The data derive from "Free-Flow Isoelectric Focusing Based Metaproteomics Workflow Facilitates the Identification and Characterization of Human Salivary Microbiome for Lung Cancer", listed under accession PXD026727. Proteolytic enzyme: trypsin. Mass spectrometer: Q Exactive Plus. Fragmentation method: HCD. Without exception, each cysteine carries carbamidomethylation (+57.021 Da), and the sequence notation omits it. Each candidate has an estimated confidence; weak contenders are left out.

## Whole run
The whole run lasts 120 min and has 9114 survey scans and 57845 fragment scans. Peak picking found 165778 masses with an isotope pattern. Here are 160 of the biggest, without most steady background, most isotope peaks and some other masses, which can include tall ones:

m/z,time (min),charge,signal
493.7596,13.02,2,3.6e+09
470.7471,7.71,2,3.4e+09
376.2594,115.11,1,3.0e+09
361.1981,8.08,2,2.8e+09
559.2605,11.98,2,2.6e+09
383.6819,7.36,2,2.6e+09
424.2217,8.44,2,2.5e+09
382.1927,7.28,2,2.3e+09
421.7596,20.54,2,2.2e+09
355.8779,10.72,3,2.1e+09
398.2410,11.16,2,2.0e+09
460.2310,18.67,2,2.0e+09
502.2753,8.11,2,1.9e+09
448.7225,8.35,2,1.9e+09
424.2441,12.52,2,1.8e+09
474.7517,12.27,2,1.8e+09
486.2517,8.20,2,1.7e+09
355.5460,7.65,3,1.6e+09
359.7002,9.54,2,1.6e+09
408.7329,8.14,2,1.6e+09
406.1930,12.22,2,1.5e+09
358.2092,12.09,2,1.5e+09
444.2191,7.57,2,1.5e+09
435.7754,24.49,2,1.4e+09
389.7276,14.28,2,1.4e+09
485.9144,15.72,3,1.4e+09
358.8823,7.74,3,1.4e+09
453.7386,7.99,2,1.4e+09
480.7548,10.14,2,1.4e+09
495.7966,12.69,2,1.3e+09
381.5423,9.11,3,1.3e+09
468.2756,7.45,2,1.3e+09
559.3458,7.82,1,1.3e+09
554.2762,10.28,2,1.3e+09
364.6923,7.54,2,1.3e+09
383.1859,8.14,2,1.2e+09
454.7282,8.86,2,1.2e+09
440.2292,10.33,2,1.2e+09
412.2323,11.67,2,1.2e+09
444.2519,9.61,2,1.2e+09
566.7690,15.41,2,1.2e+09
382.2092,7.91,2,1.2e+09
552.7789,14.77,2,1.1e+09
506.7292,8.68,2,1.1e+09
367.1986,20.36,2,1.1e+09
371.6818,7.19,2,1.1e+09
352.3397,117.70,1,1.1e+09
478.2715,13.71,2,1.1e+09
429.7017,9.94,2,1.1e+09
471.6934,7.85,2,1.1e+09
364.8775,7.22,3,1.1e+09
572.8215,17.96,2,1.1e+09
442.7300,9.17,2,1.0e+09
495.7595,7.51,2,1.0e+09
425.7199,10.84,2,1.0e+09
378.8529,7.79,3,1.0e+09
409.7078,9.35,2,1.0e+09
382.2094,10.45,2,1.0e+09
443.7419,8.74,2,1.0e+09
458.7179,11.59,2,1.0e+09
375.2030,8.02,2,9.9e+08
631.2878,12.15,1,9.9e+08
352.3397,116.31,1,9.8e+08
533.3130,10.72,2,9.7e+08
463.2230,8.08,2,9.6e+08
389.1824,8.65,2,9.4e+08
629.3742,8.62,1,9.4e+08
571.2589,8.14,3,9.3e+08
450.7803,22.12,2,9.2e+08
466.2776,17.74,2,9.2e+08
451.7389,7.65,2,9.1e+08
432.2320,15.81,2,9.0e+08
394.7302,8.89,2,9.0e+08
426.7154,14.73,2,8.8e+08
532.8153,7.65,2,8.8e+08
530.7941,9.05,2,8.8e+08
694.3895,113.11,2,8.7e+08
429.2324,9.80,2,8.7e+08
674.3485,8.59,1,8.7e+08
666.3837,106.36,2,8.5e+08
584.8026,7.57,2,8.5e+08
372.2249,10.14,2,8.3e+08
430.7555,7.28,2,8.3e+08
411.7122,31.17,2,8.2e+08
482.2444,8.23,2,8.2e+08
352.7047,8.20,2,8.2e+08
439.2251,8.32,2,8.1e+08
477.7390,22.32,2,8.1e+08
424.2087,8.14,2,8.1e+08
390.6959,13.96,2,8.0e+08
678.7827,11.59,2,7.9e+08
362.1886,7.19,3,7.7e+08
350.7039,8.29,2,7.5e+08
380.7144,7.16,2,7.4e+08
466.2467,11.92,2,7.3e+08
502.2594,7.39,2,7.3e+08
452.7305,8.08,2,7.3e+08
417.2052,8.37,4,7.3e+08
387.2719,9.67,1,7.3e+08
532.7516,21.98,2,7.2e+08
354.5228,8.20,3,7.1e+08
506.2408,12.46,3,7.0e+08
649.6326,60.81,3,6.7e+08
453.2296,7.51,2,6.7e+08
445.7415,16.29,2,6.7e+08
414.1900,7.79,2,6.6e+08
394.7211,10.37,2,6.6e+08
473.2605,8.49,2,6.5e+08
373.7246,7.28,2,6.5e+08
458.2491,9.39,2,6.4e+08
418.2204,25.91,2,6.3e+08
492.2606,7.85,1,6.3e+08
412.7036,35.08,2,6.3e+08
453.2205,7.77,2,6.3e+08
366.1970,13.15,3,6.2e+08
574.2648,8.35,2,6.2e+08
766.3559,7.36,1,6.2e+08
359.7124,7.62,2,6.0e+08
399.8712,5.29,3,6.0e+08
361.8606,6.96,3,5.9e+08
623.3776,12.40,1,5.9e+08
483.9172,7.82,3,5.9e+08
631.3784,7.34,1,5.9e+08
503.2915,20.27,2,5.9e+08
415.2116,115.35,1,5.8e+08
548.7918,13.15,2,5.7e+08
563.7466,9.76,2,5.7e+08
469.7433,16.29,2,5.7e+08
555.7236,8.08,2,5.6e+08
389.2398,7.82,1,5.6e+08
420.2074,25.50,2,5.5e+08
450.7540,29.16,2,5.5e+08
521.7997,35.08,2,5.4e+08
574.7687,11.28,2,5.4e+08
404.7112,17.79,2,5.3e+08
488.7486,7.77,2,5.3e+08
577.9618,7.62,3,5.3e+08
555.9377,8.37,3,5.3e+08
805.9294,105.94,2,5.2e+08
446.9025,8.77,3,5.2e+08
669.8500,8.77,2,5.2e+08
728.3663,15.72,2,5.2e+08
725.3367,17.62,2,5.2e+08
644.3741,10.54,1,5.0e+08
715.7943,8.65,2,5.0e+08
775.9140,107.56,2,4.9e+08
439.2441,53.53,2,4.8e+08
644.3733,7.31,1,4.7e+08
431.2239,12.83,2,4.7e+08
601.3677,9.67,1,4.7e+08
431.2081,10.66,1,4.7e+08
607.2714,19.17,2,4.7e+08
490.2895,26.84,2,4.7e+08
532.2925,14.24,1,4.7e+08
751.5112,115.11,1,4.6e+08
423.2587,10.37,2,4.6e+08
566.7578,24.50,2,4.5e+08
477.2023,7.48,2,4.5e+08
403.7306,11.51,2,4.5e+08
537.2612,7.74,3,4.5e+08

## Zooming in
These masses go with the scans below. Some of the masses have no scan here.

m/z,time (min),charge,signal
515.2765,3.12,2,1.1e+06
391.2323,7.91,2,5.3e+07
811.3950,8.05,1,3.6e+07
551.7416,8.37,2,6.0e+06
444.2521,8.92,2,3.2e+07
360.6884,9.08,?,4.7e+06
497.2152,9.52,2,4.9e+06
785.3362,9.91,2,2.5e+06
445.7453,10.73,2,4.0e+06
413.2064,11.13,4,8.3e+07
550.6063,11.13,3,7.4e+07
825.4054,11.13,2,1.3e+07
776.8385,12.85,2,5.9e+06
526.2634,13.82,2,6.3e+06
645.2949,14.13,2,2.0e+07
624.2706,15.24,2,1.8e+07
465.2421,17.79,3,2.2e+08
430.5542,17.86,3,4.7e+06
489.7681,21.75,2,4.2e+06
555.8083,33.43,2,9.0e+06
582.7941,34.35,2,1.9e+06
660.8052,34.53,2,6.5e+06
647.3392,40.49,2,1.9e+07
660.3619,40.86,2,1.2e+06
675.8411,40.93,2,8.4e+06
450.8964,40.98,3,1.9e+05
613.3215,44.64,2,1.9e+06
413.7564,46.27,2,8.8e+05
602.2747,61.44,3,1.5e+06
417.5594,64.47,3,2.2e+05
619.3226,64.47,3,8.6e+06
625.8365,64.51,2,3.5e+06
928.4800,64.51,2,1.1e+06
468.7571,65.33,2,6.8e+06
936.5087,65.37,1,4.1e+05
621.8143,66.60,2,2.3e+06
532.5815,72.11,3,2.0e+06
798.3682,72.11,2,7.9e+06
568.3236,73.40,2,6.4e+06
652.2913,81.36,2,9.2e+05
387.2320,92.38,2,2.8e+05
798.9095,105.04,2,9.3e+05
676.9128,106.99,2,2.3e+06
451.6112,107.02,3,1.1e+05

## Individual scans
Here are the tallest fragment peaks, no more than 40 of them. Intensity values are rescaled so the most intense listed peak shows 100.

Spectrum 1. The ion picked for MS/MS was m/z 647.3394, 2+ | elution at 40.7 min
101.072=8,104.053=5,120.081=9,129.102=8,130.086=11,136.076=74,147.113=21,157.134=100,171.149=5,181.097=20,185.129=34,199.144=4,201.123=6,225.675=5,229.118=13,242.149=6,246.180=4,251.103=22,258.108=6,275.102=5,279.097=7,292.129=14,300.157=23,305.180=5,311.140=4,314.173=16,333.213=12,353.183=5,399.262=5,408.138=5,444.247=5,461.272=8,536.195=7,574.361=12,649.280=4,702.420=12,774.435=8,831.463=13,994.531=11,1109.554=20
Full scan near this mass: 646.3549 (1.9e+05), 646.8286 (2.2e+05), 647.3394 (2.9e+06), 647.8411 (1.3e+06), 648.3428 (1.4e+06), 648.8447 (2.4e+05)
Fragment annotation: y1 at 147.113, y2 at 246.180, y3 at 333.213, y4 at 461.272, y5 at 574.361, y6 at 702.420, y7 at 831.463, y8 at 994.531, y9 at 1109.554, b2 at 185.129, b3 at 300.157, y1-H2O at 129.102, y1-NH3 at 130.086, y4-NH3 at 444.247, a2 at 157.134, internal-LD-CO at 201.123, internal-LD at 229.118, internal-QL at 242.149, internal-DY-CO at 251.103, internal-EQ at 258.108, internal-DY at 279.097, internal-DYE at 408.138, internal-DYEQ at 536.195, Q immonium at 101.072, Y immonium at 136.076
Putative peptide: ALDYEQLQSVK 99%

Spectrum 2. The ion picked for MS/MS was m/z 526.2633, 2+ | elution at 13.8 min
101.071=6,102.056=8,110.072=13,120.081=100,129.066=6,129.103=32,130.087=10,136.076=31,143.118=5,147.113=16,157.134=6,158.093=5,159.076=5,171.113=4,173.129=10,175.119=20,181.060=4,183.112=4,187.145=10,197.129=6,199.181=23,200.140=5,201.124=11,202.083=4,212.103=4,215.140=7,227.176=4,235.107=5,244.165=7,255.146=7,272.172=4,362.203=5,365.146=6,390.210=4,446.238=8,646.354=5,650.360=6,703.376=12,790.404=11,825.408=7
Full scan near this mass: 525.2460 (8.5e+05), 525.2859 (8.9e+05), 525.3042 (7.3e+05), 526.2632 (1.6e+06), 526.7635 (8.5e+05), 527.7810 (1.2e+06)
Fragment annotation: y1 at 175.119, y2 at 272.172, y4 at 446.238, y6 at 646.354, y7 at 703.376, y8 at 790.404, y1-NH3 at 158.093, y2-NH3 at 255.146, F immonium at 120.081
Putative peptide: GGFSGSISSPR 99%

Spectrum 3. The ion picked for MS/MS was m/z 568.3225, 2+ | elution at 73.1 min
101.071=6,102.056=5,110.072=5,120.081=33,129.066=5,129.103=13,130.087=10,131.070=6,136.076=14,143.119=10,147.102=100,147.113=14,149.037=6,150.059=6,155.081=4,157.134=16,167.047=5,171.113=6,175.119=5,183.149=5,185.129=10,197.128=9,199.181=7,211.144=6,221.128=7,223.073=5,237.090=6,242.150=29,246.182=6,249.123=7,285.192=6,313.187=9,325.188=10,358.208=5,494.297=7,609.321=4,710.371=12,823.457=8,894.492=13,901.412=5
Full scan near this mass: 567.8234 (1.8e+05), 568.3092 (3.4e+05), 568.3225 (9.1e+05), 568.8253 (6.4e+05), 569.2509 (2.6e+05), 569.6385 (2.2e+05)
Fragment annotation: y1 at 147.113, y5 at 609.321, y6 at 710.371, y7 at 823.457, y8 at 894.492, b2 at 242.150, b3 at 313.187, y1-H2O at 129.103, y1-NH3 at 130.087, a3 at 285.192, Q immonium at 101.071, E immonium at 102.056, Y immonium at 136.076
Putative peptide: LQALTIYEGK 98%

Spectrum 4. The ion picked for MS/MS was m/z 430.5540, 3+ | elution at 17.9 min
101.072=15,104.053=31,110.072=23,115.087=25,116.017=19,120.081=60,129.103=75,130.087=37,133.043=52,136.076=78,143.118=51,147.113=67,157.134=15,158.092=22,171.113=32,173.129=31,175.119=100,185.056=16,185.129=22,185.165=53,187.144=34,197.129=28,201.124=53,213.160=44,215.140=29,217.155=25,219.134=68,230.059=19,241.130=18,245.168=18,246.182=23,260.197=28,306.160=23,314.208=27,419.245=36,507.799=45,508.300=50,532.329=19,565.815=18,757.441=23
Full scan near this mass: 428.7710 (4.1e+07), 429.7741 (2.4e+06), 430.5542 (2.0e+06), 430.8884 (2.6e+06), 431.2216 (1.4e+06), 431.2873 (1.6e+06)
Fragment annotation: y1 at 175.119, y2 at 306.160, y3 at 419.245, y4 at 532.329, y6 at 757.441, y8(2+) at 507.799, y1-NH3 at 158.092, a1 at 133.043, Q immonium at 101.072, M immonium at 104.053, y8(2+) 13C at 508.300
Putative peptide: CDTRPQLLMR 99%

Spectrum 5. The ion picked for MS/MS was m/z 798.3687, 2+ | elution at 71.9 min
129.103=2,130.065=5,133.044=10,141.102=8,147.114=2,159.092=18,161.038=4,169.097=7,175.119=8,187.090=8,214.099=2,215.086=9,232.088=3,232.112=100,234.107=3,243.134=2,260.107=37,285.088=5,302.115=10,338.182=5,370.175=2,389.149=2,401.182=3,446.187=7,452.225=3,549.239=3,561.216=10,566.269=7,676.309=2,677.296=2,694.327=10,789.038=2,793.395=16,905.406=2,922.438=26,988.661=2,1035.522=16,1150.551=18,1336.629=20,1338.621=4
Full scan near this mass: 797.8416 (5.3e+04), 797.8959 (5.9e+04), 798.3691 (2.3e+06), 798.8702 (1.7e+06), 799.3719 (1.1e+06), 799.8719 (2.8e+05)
Fragment annotation: y1 at 175.119, y2 at 338.182, y3 at 452.225, y4 at 566.269, y5 at 694.327, y6 at 793.395, y7 at 922.438, y8 at 1035.522, y9 at 1150.551, y10 at 1336.629, b2 at 260.107, b3 at 446.187, b4 at 561.216, y4-NH3 at 549.239, y5-NH3 at 677.296, y7-NH3 at 905.406, a1 at 133.044, a2 at 232.112, internal-IE at 243.134, internal-WD at 302.115, internal-VWD at 401.182, W immonium at 159.092
Putative peptide: CVWDIEVQNNYR 99%

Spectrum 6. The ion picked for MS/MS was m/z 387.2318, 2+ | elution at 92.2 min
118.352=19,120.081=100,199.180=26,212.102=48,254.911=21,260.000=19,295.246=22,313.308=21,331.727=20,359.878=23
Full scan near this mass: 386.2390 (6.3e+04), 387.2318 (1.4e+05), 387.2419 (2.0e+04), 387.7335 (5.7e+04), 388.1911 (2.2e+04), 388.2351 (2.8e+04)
Fragment annotation: b2 at 212.102
Putative peptide: NPSLKSK 25%; else NPSIKSK 25%; else other 50%
Leucine and isoleucine cannot be told apart here.

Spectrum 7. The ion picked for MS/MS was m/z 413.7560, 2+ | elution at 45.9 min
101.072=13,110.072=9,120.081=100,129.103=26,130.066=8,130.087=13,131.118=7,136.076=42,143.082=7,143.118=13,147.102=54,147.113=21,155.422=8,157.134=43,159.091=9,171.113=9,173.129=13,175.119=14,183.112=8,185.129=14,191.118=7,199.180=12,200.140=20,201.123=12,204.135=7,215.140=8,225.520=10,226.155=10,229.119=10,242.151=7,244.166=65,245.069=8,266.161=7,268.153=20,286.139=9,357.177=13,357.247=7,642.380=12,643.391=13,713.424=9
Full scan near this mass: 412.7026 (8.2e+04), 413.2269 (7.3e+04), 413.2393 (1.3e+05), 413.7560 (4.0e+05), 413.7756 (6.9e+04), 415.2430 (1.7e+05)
Fragment annotation: y1 at 147.113, y2 at 244.166, y3 at 357.247, y6 at 642.380, y7 at 713.424, b2 at 185.129, b3 at 242.151, y1-H2O at 129.103, y1-NH3 at 130.087, y2-H2O at 226.155, a2 at 157.134, internal-GID at 286.139, internal-AGID at 357.177
Putative peptide: LAGIDIPK 99%

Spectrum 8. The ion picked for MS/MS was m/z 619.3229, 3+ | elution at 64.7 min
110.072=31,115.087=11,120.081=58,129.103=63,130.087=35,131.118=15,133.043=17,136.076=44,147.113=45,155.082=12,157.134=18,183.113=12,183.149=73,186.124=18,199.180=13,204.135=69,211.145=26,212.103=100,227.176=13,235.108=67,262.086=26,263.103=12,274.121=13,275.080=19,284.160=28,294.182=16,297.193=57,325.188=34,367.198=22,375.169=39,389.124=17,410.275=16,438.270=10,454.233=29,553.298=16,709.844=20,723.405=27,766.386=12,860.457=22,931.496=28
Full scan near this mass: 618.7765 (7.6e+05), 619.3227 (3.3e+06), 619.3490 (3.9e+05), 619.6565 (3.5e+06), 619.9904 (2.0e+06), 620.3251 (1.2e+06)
Fragment annotation: y1 at 147.113, y2 at 204.135, y3 at 367.198, y4 at 454.233, y5 at 553.298, y7 at 723.405, y8 at 860.457, y9 at 931.496, y13(2+) at 709.844, y14(2+) at 766.386, b3 at 212.103, b4 at 325.188, b5 at 438.270, y1-H2O at 129.103, y1-NH3 at 130.087, y2-H2O at 186.124, a4 at 297.193, a5 at 410.275, internal-GP at 155.082, internal-PL-CO at 183.149, internal-LL-CO at 199.180, internal-PL at 211.145, internal-LL at 227.176, internal-LC at 274.121, internal-CN at 275.080, internal-CNN at 389.124, H immonium at 110.072, C(cam) immonium at 133.043, Y immonium at 136.076
Putative peptide: GGPLLCNNVAHGIVSYGK 99%

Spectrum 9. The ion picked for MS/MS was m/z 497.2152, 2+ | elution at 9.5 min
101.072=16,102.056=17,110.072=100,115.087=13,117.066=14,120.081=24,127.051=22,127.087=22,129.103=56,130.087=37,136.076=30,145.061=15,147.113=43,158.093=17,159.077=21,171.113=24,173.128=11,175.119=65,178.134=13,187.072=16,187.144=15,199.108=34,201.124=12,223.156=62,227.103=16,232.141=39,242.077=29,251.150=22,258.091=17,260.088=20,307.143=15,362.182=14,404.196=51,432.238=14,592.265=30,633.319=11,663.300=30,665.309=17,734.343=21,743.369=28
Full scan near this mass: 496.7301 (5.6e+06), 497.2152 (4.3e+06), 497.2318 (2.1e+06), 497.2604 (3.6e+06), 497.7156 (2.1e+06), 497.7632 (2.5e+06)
Fragment annotation: y1 at 175.119, y3 at 432.238, y4 at 592.265, y5 at 663.300, y6 at 734.343, b2 at 145.061, b3 at 260.088, y1-NH3 at 158.093, b2-H2O at 127.051, b3-H2O at 242.077, a2 at 117.066
Putative peptide: GSDAACWAR 99%

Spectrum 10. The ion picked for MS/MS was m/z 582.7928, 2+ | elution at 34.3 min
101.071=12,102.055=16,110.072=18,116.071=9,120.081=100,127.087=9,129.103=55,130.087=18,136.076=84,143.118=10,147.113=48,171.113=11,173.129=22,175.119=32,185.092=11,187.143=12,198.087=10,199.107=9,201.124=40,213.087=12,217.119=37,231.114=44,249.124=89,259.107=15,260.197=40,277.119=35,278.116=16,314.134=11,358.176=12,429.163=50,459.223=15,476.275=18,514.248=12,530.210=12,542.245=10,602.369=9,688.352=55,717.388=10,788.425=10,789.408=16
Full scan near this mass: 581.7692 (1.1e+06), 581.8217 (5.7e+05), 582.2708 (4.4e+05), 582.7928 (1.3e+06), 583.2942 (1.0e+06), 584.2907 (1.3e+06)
Fragment annotation: y1 at 147.113, y2 at 260.197, y4 at 476.275, y6 at 688.352, y7 at 789.408, b2 at 277.119, y1-H2O at 129.103, y1-NH3 at 130.087, b2-H2O at 259.107, b3-H2O at 358.176, b4-H2O at 459.223, a1 at 102.055, a2 at 249.124, internal-TP-CO at 171.113, internal-VT-CO at 173.129, internal-PD-CO at 185.092, internal-TP at 199.107, internal-VT at 201.124, internal-PD at 213.087, internal-TPD at 314.134, internal-PDTD at 429.163, internal-PDTDI at 542.245, F immonium at 120.081
Putative peptide: EFVTPDTDIK 99%

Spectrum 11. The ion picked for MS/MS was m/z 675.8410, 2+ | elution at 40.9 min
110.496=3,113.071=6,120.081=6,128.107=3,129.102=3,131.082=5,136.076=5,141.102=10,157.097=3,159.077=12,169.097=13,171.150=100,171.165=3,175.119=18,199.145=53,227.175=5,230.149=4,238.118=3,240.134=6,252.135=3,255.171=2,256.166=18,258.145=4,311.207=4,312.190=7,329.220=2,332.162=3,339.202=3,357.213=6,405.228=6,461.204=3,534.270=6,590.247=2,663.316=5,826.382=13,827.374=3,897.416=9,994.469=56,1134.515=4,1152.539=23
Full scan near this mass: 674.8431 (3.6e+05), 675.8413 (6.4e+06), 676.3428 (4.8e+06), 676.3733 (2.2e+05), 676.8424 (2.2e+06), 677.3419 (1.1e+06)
Fragment annotation: y1 at 175.119, y3 at 405.228, y4 at 534.270, y5 at 663.316, y6 at 826.382, y7 at 897.416, y8 at 994.469, y10 at 1152.539, b2 at 199.145, b3 at 256.166, b4 at 357.213, b4-H2O at 339.202, a2 at 171.150, a4 at 329.220, internal-VG-CO at 129.102, internal-GT-CO at 131.082, internal-PA-CO at 141.102, internal-VG at 157.097, internal-GT at 159.077, internal-PA at 169.097, internal-VGT-H2O at 240.134, internal-VGT at 258.145, internal-PAY at 332.162, internal-PAYE at 461.204, internal-PAYEE at 590.247, Y immonium at 136.076, y6 13C at 827.374
Putative peptide: VVGTPAYEEMVR 99%

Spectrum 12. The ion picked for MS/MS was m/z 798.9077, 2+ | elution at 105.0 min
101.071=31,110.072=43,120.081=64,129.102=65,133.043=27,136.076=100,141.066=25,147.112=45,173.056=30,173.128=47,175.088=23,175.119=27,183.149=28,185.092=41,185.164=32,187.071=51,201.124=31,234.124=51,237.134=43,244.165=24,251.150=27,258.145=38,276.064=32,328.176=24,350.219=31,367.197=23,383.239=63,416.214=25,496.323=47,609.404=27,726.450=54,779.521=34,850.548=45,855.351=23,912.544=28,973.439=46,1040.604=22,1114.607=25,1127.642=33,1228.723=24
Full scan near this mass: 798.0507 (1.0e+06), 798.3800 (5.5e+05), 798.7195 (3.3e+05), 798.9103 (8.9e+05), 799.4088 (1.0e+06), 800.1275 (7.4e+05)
Fragment annotation: y1 at 147.112, y3 at 383.239, y4 at 496.323, y5 at 609.404, y8 at 850.548, b2 at 187.071, y1-H2O at 129.102, internal-LHV at 350.219, H immonium at 110.072, C(cam) immonium at 133.043
Putative peptide: ADGDCDLAAVILHVK 99%

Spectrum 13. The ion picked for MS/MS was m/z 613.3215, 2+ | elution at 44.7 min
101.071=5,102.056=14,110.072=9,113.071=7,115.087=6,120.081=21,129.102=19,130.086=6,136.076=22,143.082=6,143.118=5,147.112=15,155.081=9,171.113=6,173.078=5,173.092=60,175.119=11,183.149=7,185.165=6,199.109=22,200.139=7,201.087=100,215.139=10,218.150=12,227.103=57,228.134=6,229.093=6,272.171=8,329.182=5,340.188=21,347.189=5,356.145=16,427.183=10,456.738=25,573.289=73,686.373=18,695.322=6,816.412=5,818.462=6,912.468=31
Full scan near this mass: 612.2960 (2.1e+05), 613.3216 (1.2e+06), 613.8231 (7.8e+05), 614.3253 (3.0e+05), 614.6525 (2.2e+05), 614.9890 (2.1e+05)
Fragment annotation: y1 at 147.112, y2 at 218.150, y3 at 347.189, y5 at 573.289, y6 at 686.373, y8 at 912.468, y8(2+) at 456.738, b2 at 201.087, y1-H2O at 129.102, y1-NH3 at 130.086, y2-H2O at 200.139, y3-H2O at 329.182, a2 at 173.092, internal-PE-CO at 199.109, internal-PE at 227.103, internal-ELP at 340.188, internal-PEE at 356.145, internal-PEEA at 427.183, internal-PEIPEE at 695.322, E immonium at 102.056
Putative peptide: AELPEIPEEAK 99%

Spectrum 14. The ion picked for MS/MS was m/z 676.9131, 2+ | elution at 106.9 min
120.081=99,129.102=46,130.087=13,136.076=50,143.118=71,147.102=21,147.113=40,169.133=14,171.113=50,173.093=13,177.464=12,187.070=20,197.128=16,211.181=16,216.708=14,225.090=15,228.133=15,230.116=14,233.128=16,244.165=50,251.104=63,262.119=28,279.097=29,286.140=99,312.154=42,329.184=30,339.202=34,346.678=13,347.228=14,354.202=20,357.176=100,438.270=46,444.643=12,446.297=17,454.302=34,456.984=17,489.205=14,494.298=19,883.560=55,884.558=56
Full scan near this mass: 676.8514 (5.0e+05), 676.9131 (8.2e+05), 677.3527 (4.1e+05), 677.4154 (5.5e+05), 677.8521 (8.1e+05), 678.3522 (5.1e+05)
Fragment annotation: y1 at 147.113, y3 at 347.228, y4 at 446.297, y9 at 883.560, b2 at 171.113, b3 at 286.140, b4 at 357.176, y1-H2O at 129.102, y1-NH3 at 130.087, a2 at 143.118, a4 at 329.184, internal-IPAG at 339.202, internal-PAGLV at 438.270, y9 13C at 884.558
Putative peptide: GIDAIPAGLVVTVK 95%

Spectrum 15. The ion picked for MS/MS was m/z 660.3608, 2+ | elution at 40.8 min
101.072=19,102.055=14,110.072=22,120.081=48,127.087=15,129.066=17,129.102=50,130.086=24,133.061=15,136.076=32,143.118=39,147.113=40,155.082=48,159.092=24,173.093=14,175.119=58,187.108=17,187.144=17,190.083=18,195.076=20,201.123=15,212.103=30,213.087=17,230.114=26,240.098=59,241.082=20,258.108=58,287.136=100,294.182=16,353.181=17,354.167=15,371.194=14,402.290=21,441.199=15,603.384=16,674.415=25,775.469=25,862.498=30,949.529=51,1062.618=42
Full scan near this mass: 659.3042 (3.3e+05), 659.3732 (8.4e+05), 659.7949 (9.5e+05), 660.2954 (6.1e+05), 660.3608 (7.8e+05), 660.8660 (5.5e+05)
Fragment annotation: y1 at 175.119, y5 at 603.384, y6 at 674.415, y7 at 775.469, y8 at 862.498, y9 at 949.529, y10 at 1062.618, b2 at 258.108, b3 at 371.194, b2-H2O at 240.098, b2-NH3 at 241.082, b3-H2O at 353.181, b3-NH3 at 354.167, b4-NH3 at 441.199, a1 at 101.072, a2 at 230.114, internal-TA-H2O at 155.082, internal-TA at 173.093, internal-IS at 201.123, E immonium at 102.055
Putative peptide: QEISSTATTILR 99%

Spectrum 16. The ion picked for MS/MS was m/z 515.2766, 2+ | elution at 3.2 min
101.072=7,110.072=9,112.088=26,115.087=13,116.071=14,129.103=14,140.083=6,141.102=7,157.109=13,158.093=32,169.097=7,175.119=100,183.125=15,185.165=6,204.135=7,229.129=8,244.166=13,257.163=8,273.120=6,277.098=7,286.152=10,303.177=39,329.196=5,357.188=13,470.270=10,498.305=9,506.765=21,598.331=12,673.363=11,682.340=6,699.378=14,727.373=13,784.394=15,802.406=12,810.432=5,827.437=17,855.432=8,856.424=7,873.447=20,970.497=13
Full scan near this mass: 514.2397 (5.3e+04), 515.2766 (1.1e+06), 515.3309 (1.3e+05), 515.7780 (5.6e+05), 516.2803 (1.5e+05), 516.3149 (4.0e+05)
Fragment annotation: y1 at 175.119, y2 at 303.177, y6 at 673.363, b3 at 357.188, b7 at 727.373, b8 at 855.432, y1-H2O at 157.109, y1-NH3 at 158.093, y2-NH3 at 286.152, a3 at 329.196, a7 at 699.378, a8 at 827.437, precursor-NH3(2+) at 506.765, Q immonium at 101.072, R-NH3 immonium at 112.088, b8 13C at 856.424
Putative peptide: AERAALDQR 70%; else other 30%

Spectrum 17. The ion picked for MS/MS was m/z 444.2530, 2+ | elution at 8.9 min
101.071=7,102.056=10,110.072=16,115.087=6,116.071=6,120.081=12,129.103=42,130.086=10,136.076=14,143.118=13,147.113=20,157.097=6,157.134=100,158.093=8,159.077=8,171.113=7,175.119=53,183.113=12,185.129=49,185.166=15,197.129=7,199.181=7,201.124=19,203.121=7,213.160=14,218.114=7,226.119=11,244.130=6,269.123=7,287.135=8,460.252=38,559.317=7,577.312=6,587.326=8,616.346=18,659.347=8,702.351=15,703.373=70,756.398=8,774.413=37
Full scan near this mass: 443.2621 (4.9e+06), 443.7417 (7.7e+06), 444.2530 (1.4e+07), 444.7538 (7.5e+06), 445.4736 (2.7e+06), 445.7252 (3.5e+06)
Fragment annotation: y1 at 175.119, y4 at 460.252, y5 at 559.317, y6 at 616.346, y7 at 703.373, y8 at 774.413, b2 at 185.129, y1-NH3 at 158.093, y2-NH3 at 287.135, y8-H2O at 756.398, a2 at 157.134, internal-GV-CO at 129.103, internal-GV at 157.097, internal-AS at 159.077, internal-SGV-H2O at 226.119, internal-SGV at 244.130, E immonium at 102.056
Putative peptide: IASGVGVER 99%

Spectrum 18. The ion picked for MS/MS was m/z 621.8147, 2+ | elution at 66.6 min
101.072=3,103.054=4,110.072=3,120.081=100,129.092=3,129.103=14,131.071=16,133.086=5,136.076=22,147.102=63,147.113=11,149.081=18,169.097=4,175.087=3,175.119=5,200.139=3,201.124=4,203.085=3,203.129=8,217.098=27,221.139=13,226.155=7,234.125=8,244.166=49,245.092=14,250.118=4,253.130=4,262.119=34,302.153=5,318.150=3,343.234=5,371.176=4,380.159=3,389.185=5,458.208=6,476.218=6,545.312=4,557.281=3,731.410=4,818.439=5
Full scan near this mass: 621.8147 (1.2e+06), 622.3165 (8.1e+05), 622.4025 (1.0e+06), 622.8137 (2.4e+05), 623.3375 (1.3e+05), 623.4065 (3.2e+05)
Fragment annotation: y1 at 147.113, y2 at 244.166, y3 at 343.234, y5 at 545.312, y7 at 731.410, y8 at 818.439, b2 at 262.119, y1-H2O at 129.103, y2-H2O at 226.155, b2-NH3 at 245.092, a2 at 234.125, internal-MA-CO at 175.087, internal-MA at 203.085, internal-VMA at 302.153, internal-SVM at 318.150, internal-SVMA at 389.185, F immonium at 120.081, Y immonium at 136.076
Putative peptide: FNYSSVMAVPK 99%

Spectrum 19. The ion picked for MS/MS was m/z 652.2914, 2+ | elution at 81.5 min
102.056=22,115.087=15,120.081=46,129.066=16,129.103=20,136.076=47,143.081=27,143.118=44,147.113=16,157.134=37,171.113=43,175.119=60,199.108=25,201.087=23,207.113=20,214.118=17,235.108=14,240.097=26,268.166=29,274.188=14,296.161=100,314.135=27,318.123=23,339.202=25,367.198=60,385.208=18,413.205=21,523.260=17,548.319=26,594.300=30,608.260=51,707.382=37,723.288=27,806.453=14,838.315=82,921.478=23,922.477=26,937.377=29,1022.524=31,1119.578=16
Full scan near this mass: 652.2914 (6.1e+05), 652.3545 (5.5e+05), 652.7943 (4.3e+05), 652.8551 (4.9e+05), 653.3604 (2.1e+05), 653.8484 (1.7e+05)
Fragment annotation: y1 at 175.119, y4 at 608.260, y5 at 723.288, y6 at 838.315, y7 at 937.377, b3 at 296.161, b4 at 367.198, y2-NH3 at 318.123, b2-H2O at 207.113, a3 at 268.166, a4 at 339.202
Putative peptide: (-17.03)-QLAAVDDSWCR 99%
Probably co-isolated: ALPTDVLANAYR [z=2] - y4 at 523.260, y5 at 594.300, y6 at 707.382, y7 at 806.453, y8 at 921.478, y9 at 1022.524, y10 at 1119.578

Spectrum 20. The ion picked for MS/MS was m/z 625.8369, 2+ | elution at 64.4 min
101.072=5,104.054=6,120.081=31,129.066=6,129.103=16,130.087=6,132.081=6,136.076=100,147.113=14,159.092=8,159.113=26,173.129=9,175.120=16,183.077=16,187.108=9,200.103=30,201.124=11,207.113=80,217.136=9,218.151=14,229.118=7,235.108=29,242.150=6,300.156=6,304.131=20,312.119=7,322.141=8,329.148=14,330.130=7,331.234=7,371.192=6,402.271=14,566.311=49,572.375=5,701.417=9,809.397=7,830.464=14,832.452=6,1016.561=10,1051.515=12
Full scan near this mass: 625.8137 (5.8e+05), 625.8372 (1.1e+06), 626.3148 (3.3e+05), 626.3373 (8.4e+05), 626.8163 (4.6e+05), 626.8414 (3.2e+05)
Fragment annotation: y1 at 147.113, y2 at 218.151, y3 at 331.234, y4 at 402.271, y6 at 572.375, y7 at 701.417, y8 at 830.464, y10 at 1016.561, b2 at 235.108, b3 at 322.141, y1-H2O at 129.103, y1-NH3 at 130.087, y2-NH3 at 201.124, b3-H2O at 304.131, a2 at 207.113, internal-SV-CO at 159.113, internal-SV at 187.108, internal-VE at 229.118, internal-AVA at 242.150, internal-EAV at 300.156, internal-EEA-H2O at 312.119, internal-EEA at 330.130, internal-EAVA at 371.192, Y immonium at 136.076
Putative peptide: AYSVEEAVALAK 99%

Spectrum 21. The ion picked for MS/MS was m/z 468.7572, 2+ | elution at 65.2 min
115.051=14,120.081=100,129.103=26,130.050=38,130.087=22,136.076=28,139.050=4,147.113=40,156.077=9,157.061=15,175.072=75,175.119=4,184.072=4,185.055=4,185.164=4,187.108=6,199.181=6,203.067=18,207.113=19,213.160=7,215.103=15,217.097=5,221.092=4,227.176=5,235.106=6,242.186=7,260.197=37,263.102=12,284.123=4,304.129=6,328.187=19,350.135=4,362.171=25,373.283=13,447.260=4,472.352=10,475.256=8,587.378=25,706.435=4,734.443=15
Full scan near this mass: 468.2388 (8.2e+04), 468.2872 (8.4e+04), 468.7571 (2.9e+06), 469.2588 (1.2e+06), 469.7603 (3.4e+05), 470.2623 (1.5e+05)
Fragment annotation: y1 at 147.113, y2 at 260.197, y3 at 373.283, y4 at 472.352, y5 at 587.378, y6 at 734.443, b2 at 203.067, b3 at 350.135, y1-H2O at 129.103, y1-NH3 at 130.087, y2-H2O at 242.186, b2-H2O at 185.055, a2 at 175.072, internal-VI-CO at 185.164, internal-DV-CO at 187.108, internal-IL-CO at 199.181, internal-SF-CO at 207.113, internal-VI at 213.160, internal-DV at 215.103, internal-SF-H2O at 217.097, internal-IL at 227.176, internal-SF at 235.106, internal-FD at 263.102, internal-DVI at 328.187, internal-FDV at 362.171, internal-FDVI at 475.256, F immonium at 120.081
Putative peptide: DSFDVILK 99%

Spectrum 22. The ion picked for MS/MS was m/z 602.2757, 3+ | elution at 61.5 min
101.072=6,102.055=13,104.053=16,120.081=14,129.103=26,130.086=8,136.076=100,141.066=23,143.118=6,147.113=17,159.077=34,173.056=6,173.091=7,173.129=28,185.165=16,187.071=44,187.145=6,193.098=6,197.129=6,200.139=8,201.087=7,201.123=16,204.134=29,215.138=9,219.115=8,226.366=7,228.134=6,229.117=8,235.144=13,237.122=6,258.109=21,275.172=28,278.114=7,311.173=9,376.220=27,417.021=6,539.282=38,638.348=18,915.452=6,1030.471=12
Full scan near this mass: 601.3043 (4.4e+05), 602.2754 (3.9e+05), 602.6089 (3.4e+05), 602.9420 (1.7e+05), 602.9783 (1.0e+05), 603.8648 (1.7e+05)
Fragment annotation: y1 at 147.113, y2 at 204.134, y3 at 275.172, y4 at 376.220, y5 at 539.282, y6 at 638.348, y9 at 915.452, y10 at 1030.471, b2 at 187.071, b3 at 258.109, y1-H2O at 129.103, y1-NH3 at 130.086, y6-NH3(2+) at 311.173, a2 at 159.077, internal-DG at 173.056, internal-TA at 173.091, internal-SL-CO at 173.129, internal-EA at 201.087, internal-SL at 201.123, internal-LD at 229.117, internal-GGY at 278.114, E immonium at 102.055, M immonium at 104.053, Y immonium at 136.076
Putative peptide: GEADAMSLDGGYVYTAGK 99%

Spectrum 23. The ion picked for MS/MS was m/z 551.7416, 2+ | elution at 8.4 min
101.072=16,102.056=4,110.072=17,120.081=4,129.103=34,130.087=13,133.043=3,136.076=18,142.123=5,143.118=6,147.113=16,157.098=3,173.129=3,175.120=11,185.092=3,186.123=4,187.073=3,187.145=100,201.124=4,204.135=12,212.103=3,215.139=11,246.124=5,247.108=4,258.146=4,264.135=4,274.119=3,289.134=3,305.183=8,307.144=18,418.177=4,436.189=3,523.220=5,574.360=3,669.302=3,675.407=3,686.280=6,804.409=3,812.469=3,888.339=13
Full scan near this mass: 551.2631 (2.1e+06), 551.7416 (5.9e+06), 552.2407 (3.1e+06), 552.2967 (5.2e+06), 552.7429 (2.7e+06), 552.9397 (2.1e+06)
Fragment annotation: y1 at 147.113, y2 at 307.144, y3 at 436.189, y4 at 523.220, y5 at 686.280, y7 at 888.339, b2 at 215.139, y1-H2O at 129.103, y1-NH3 at 130.087, y2-H2O at 289.134, y3-H2O at 418.177, a2 at 187.145, internal-IS-CO at 173.129, internal-IS at 201.124, E immonium at 102.056, C(cam) immonium at 133.043, Y immonium at 136.076
Putative peptide: TISDYSECK 99%

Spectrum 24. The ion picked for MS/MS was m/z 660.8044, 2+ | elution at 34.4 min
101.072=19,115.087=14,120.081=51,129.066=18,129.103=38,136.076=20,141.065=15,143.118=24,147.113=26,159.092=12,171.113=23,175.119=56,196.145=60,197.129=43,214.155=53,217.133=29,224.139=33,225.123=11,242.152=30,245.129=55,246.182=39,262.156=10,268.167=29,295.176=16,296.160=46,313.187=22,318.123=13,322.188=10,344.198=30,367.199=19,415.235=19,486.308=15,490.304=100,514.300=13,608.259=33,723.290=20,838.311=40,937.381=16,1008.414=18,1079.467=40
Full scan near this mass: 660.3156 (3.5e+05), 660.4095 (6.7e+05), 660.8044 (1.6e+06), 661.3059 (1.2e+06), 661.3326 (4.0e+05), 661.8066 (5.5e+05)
Relative to scan 19, this peptide measures about 17.03 Da heavier. Recurring here: scan 19's y1, y4, y5, y6 and y7. Moved by the same mass: that scan's b3 to 313.187.
Fragment annotation: y1 at 175.119, y4 at 608.259, y5 at 723.290, y6 at 838.311, y7 at 937.381, y8 at 1008.414, y9 at 1079.467, b2 at 242.152, b3 at 313.187, y2-NH3 at 318.123, b2-H2O at 224.139, b2-NH3 at 225.123, b3-H2O at 295.176, b3-NH3 at 296.160, b4-NH3 at 367.199, a1 at 101.072, a2 at 214.155, internal-AV-CO at 143.118, internal-AV at 171.113, W immonium at 159.092
Putative peptide: QLAAVDDSWCR 99%

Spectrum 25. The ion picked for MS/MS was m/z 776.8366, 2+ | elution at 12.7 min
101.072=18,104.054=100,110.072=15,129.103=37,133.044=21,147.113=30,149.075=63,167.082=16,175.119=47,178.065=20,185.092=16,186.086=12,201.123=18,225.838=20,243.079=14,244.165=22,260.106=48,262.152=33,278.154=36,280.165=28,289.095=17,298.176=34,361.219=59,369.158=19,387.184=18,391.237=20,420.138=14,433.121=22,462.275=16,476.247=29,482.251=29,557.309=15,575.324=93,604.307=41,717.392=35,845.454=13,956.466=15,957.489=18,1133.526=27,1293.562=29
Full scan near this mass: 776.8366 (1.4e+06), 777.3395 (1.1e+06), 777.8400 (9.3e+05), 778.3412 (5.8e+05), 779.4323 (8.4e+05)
Fragment annotation: y1 at 175.119, y2 at 262.152, y3 at 361.219, y4 at 476.247, y5 at 604.307, y6 at 717.392, y7 at 845.454, y9 at 1133.526, y10 at 1293.562, b2 at 260.106, b3 at 420.138, b2-NH3 at 243.079, internal-QC at 289.095, Q immonium at 101.072, M immonium at 104.054, C(cam) immonium at 133.044
Putative peptide: MQCCQQLQDVSR 99%

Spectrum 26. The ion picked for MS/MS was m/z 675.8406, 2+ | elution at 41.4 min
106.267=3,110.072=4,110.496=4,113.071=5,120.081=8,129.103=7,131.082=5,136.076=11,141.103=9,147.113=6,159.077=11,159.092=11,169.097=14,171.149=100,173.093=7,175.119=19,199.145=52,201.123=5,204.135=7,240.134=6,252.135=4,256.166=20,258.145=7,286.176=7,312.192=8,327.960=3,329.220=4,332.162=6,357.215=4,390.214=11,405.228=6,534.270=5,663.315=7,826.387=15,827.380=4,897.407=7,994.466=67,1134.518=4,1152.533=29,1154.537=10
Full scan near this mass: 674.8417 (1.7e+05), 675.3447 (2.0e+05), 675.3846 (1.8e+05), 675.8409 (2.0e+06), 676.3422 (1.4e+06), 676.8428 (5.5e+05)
The same precursor as scan 11. The peaks in common include that scan's y1, y3, y4, y5, y6, y7, y8 and y10.
Fragment annotation: y1 at 175.119, y3 at 405.228, y4 at 534.270, y5 at 663.315, y6 at 826.387, y7 at 897.407, y8 at 994.466, y10 at 1152.533, b2 at 199.145, b3 at 256.166, b4 at 357.215, y10-H2O at 1134.518, a2 at 171.149, a4 at 329.220, internal-GT-CO at 131.082, internal-PA-CO at 141.103, internal-GT at 159.077, internal-PA at 169.097, internal-VGT-H2O at 240.134, internal-VGT at 258.145, internal-PAY at 332.162, Y immonium at 136.076, y6 13C at 827.380
Putative peptide: VVGTPAYEEMVR 99%

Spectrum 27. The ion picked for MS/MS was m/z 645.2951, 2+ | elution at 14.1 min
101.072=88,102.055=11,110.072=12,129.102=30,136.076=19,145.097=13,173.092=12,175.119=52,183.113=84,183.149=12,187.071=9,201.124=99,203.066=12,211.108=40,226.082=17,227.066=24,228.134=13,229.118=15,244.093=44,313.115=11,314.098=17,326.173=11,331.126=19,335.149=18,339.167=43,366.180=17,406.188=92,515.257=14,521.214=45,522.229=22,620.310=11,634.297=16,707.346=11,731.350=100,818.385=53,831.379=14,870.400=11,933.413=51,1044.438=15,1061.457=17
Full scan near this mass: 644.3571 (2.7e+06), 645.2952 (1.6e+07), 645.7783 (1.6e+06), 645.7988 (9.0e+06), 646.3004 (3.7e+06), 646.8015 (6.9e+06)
Fragment annotation: y1 at 175.119, y2 at 335.149, y3 at 406.188, y4 at 521.214, y5 at 634.297, y6 at 731.350, y6(2+) at 366.180, y7 at 818.385, y8 at 933.413, y9 at 1061.457, b2 at 229.118, y9-NH3 at 1044.438, y9-H2O(2+) at 522.229, b2-H2O at 211.108, b3-H2O at 339.167, a1 at 102.055, a2 at 201.124, internal-DA at 187.071, internal-DS at 203.066, internal-VQ at 228.134, internal-QD at 244.093, internal-QDS-H2O at 313.115, internal-PLD at 326.173, internal-QDS at 331.126, Q immonium at 101.072
Putative peptide: EVQDSPLDACR 99%

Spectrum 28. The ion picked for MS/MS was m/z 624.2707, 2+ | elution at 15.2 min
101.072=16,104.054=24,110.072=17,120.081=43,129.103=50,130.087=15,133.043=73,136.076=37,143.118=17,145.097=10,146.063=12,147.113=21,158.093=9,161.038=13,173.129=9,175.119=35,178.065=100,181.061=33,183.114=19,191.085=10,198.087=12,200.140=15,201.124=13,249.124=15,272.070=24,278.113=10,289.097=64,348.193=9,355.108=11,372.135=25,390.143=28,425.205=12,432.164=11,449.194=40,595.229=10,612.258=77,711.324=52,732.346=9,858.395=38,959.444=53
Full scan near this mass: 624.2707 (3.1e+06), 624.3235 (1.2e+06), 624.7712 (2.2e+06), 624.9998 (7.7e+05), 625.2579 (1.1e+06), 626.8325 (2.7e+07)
Fragment annotation: y1 at 175.119, y4 at 449.194, y5 at 612.258, y6 at 711.324, y7 at 858.395, y8 at 959.444, b2 at 289.097, b3 at 390.143, y1-NH3 at 158.093, y4-NH3 at 432.164, y5-NH3 at 595.229, b2-NH3 at 272.070, b3-H2O at 372.135, a1 at 133.043, internal-TF at 249.124, internal-YGG at 278.113, internal-TFV at 348.193, Q immonium at 101.072, F immonium at 120.081, Y immonium at 136.076
Putative peptide: CQTFVYGGCR 99%

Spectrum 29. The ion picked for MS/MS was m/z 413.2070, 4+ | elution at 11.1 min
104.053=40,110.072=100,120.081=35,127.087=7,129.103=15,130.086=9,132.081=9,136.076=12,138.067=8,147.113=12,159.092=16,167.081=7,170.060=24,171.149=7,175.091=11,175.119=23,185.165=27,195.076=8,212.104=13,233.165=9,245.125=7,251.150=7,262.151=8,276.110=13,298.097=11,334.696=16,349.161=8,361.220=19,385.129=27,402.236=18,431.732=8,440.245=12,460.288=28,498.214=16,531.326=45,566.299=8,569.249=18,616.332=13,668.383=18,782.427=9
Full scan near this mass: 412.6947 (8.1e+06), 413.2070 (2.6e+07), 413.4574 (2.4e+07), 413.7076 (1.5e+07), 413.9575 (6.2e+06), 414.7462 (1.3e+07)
Fragment annotation: y1 at 175.119, y2 at 262.151, y3 at 361.220, y4 at 460.288, y5 at 531.326, y6 at 668.383, y6(2+) at 334.696, y7 at 782.427, y8(2+) at 440.245, b3 at 385.129, b4 at 498.214, b5 at 569.249, y2-NH3 at 245.125, y8-NH3(2+) at 431.732, internal-PN at 212.104, internal-HL at 251.150, internal-CH at 298.097, internal-PNH at 349.161, M immonium at 104.053, H immonium at 110.072
Putative peptide: SCHLAMAPNHAVVSR 99%

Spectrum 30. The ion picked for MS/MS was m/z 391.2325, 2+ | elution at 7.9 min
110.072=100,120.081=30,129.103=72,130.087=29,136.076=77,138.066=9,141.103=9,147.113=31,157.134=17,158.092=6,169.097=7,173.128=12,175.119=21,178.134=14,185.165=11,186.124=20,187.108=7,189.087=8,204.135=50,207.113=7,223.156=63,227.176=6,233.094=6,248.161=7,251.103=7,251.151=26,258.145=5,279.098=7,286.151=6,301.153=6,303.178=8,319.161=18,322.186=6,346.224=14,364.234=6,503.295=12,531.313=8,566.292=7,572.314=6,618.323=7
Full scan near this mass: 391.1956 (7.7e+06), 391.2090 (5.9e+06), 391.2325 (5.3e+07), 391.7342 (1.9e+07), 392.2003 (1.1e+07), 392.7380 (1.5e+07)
Fragment annotation: y1 at 147.113, y2 at 204.135, y3 at 319.161, y5 at 531.313, b2 at 251.151, b3 at 364.234, y1-H2O at 129.103, y1-NH3 at 130.087, y2-H2O at 186.124, y2-NH3 at 187.108, y3-H2O at 301.153, b3-H2O at 346.224, a2 at 223.156, internal-IL at 227.176, H immonium at 110.072
Putative peptide: HILVDGK 99%

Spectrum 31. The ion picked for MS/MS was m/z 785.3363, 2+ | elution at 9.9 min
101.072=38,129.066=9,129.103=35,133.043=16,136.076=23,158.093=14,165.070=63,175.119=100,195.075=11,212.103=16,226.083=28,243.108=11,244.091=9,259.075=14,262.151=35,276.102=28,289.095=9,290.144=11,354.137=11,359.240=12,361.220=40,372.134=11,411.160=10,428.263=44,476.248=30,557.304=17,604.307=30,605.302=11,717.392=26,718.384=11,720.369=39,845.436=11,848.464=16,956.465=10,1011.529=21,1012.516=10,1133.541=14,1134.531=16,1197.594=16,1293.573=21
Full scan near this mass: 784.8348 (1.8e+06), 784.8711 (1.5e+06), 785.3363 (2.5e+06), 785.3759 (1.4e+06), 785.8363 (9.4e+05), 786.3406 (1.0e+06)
Fragment annotation: y1 at 175.119, y2 at 262.151, y3 at 361.220, y4 at 476.248, y5 at 604.307, y6 at 717.392, y9 at 1133.541, y10 at 1293.573, b2 at 276.102, y1-NH3 at 158.093, b2-CH4SO at 212.103, b2-NH3 at 259.075, b3-CH4SO at 372.134, internal-QD at 244.091, internal-QC at 289.095, Q immonium at 101.072, C(cam) immonium at 133.043, y5 13C at 605.302, y6 13C at 718.384, y9 13C at 1134.531
Putative peptide: M(+15.99)QCCQQLQDVSR via the M+1 peak 99%

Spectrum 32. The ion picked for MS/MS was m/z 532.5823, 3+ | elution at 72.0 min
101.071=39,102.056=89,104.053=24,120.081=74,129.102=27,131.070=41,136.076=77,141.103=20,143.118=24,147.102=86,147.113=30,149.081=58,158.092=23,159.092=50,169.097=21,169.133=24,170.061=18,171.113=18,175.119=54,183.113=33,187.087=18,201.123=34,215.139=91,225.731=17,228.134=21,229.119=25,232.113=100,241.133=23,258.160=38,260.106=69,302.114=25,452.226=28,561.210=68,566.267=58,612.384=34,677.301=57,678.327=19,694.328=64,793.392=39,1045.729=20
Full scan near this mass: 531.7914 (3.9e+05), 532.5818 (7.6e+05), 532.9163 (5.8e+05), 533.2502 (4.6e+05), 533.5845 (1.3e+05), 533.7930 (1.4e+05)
Same neutral mass as scan 5, in a different charge state and at about the same time. Shared peaks include that scan's b2, b4, y1, y3, y4, y5 and y6.
Fragment annotation: y1 at 175.119, y3 at 452.226, y4 at 566.267, y5 at 694.328, y6 at 793.392, b2 at 260.106, b4 at 561.210, y1-NH3 at 158.092, y5-NH3 at 677.301, a2 at 232.113, internal-DI-CO at 201.123, internal-VQ at 228.134, internal-DI at 229.119, internal-WD at 302.114, Q immonium at 101.071, E immonium at 102.056, Y immonium at 136.076, W immonium at 159.092
Putative peptide: CVWDIEVQNNYR 99%

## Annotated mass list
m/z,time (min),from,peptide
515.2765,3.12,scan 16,AERAALDQR (uncertain)
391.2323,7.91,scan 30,HILVDGK
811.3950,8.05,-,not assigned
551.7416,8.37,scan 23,TISDYSECK
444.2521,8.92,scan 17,IASGVGVER
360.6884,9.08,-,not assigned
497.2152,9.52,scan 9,GSDAACWAR
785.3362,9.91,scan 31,M(+15.99)QCCQQLQDVSR via the M+1 peak
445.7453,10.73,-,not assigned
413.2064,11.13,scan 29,SCHLAMAPNHAVVSR
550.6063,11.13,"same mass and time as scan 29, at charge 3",SCHLAMAPNHAVVSR
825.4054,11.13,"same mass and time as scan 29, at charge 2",SCHLAMAPNHAVVSR
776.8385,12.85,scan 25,MQCCQQLQDVSR
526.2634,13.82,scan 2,GGFSGSISSPR
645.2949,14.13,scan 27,EVQDSPLDACR
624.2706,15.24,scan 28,CQTFVYGGCR
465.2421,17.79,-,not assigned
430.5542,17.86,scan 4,CDTRPQLLMR
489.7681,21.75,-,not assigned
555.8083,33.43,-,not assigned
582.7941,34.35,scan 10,EFVTPDTDIK
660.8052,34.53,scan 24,QLAAVDDSWCR
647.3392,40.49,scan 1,ALDYEQLQSVK
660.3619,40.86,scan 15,QEISSTATTILR
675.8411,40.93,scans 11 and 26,VVGTPAYEEMVR
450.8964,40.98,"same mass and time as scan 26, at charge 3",VVGTPAYEEMVR
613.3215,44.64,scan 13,AELPEIPEEAK
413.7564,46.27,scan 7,LAGIDIPK
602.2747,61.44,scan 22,GEADAMSLDGGYVYTAGK
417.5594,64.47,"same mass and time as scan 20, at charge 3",AYSVEEAVALAK
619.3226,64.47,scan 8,GGPLLCNNVAHGIVSYGK
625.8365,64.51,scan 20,AYSVEEAVALAK
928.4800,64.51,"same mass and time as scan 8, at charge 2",GGPLLCNNVAHGIVSYGK
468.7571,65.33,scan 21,DSFDVILK
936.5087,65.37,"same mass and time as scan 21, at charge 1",DSFDVILK
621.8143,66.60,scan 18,FNYSSVMAVPK
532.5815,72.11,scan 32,CVWDIEVQNNYR
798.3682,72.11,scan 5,CVWDIEVQNNYR
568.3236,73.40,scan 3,LQALTIYEGK
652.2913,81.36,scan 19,(-17.03)-QLAAVDDSWCR
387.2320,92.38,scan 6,NPSLKSK (only a guess)
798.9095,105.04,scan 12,ADGDCDLAAVILHVK
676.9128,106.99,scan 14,GIDAIPAGLVVTVK
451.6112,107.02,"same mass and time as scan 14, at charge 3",GIDAIPAGLVVTVK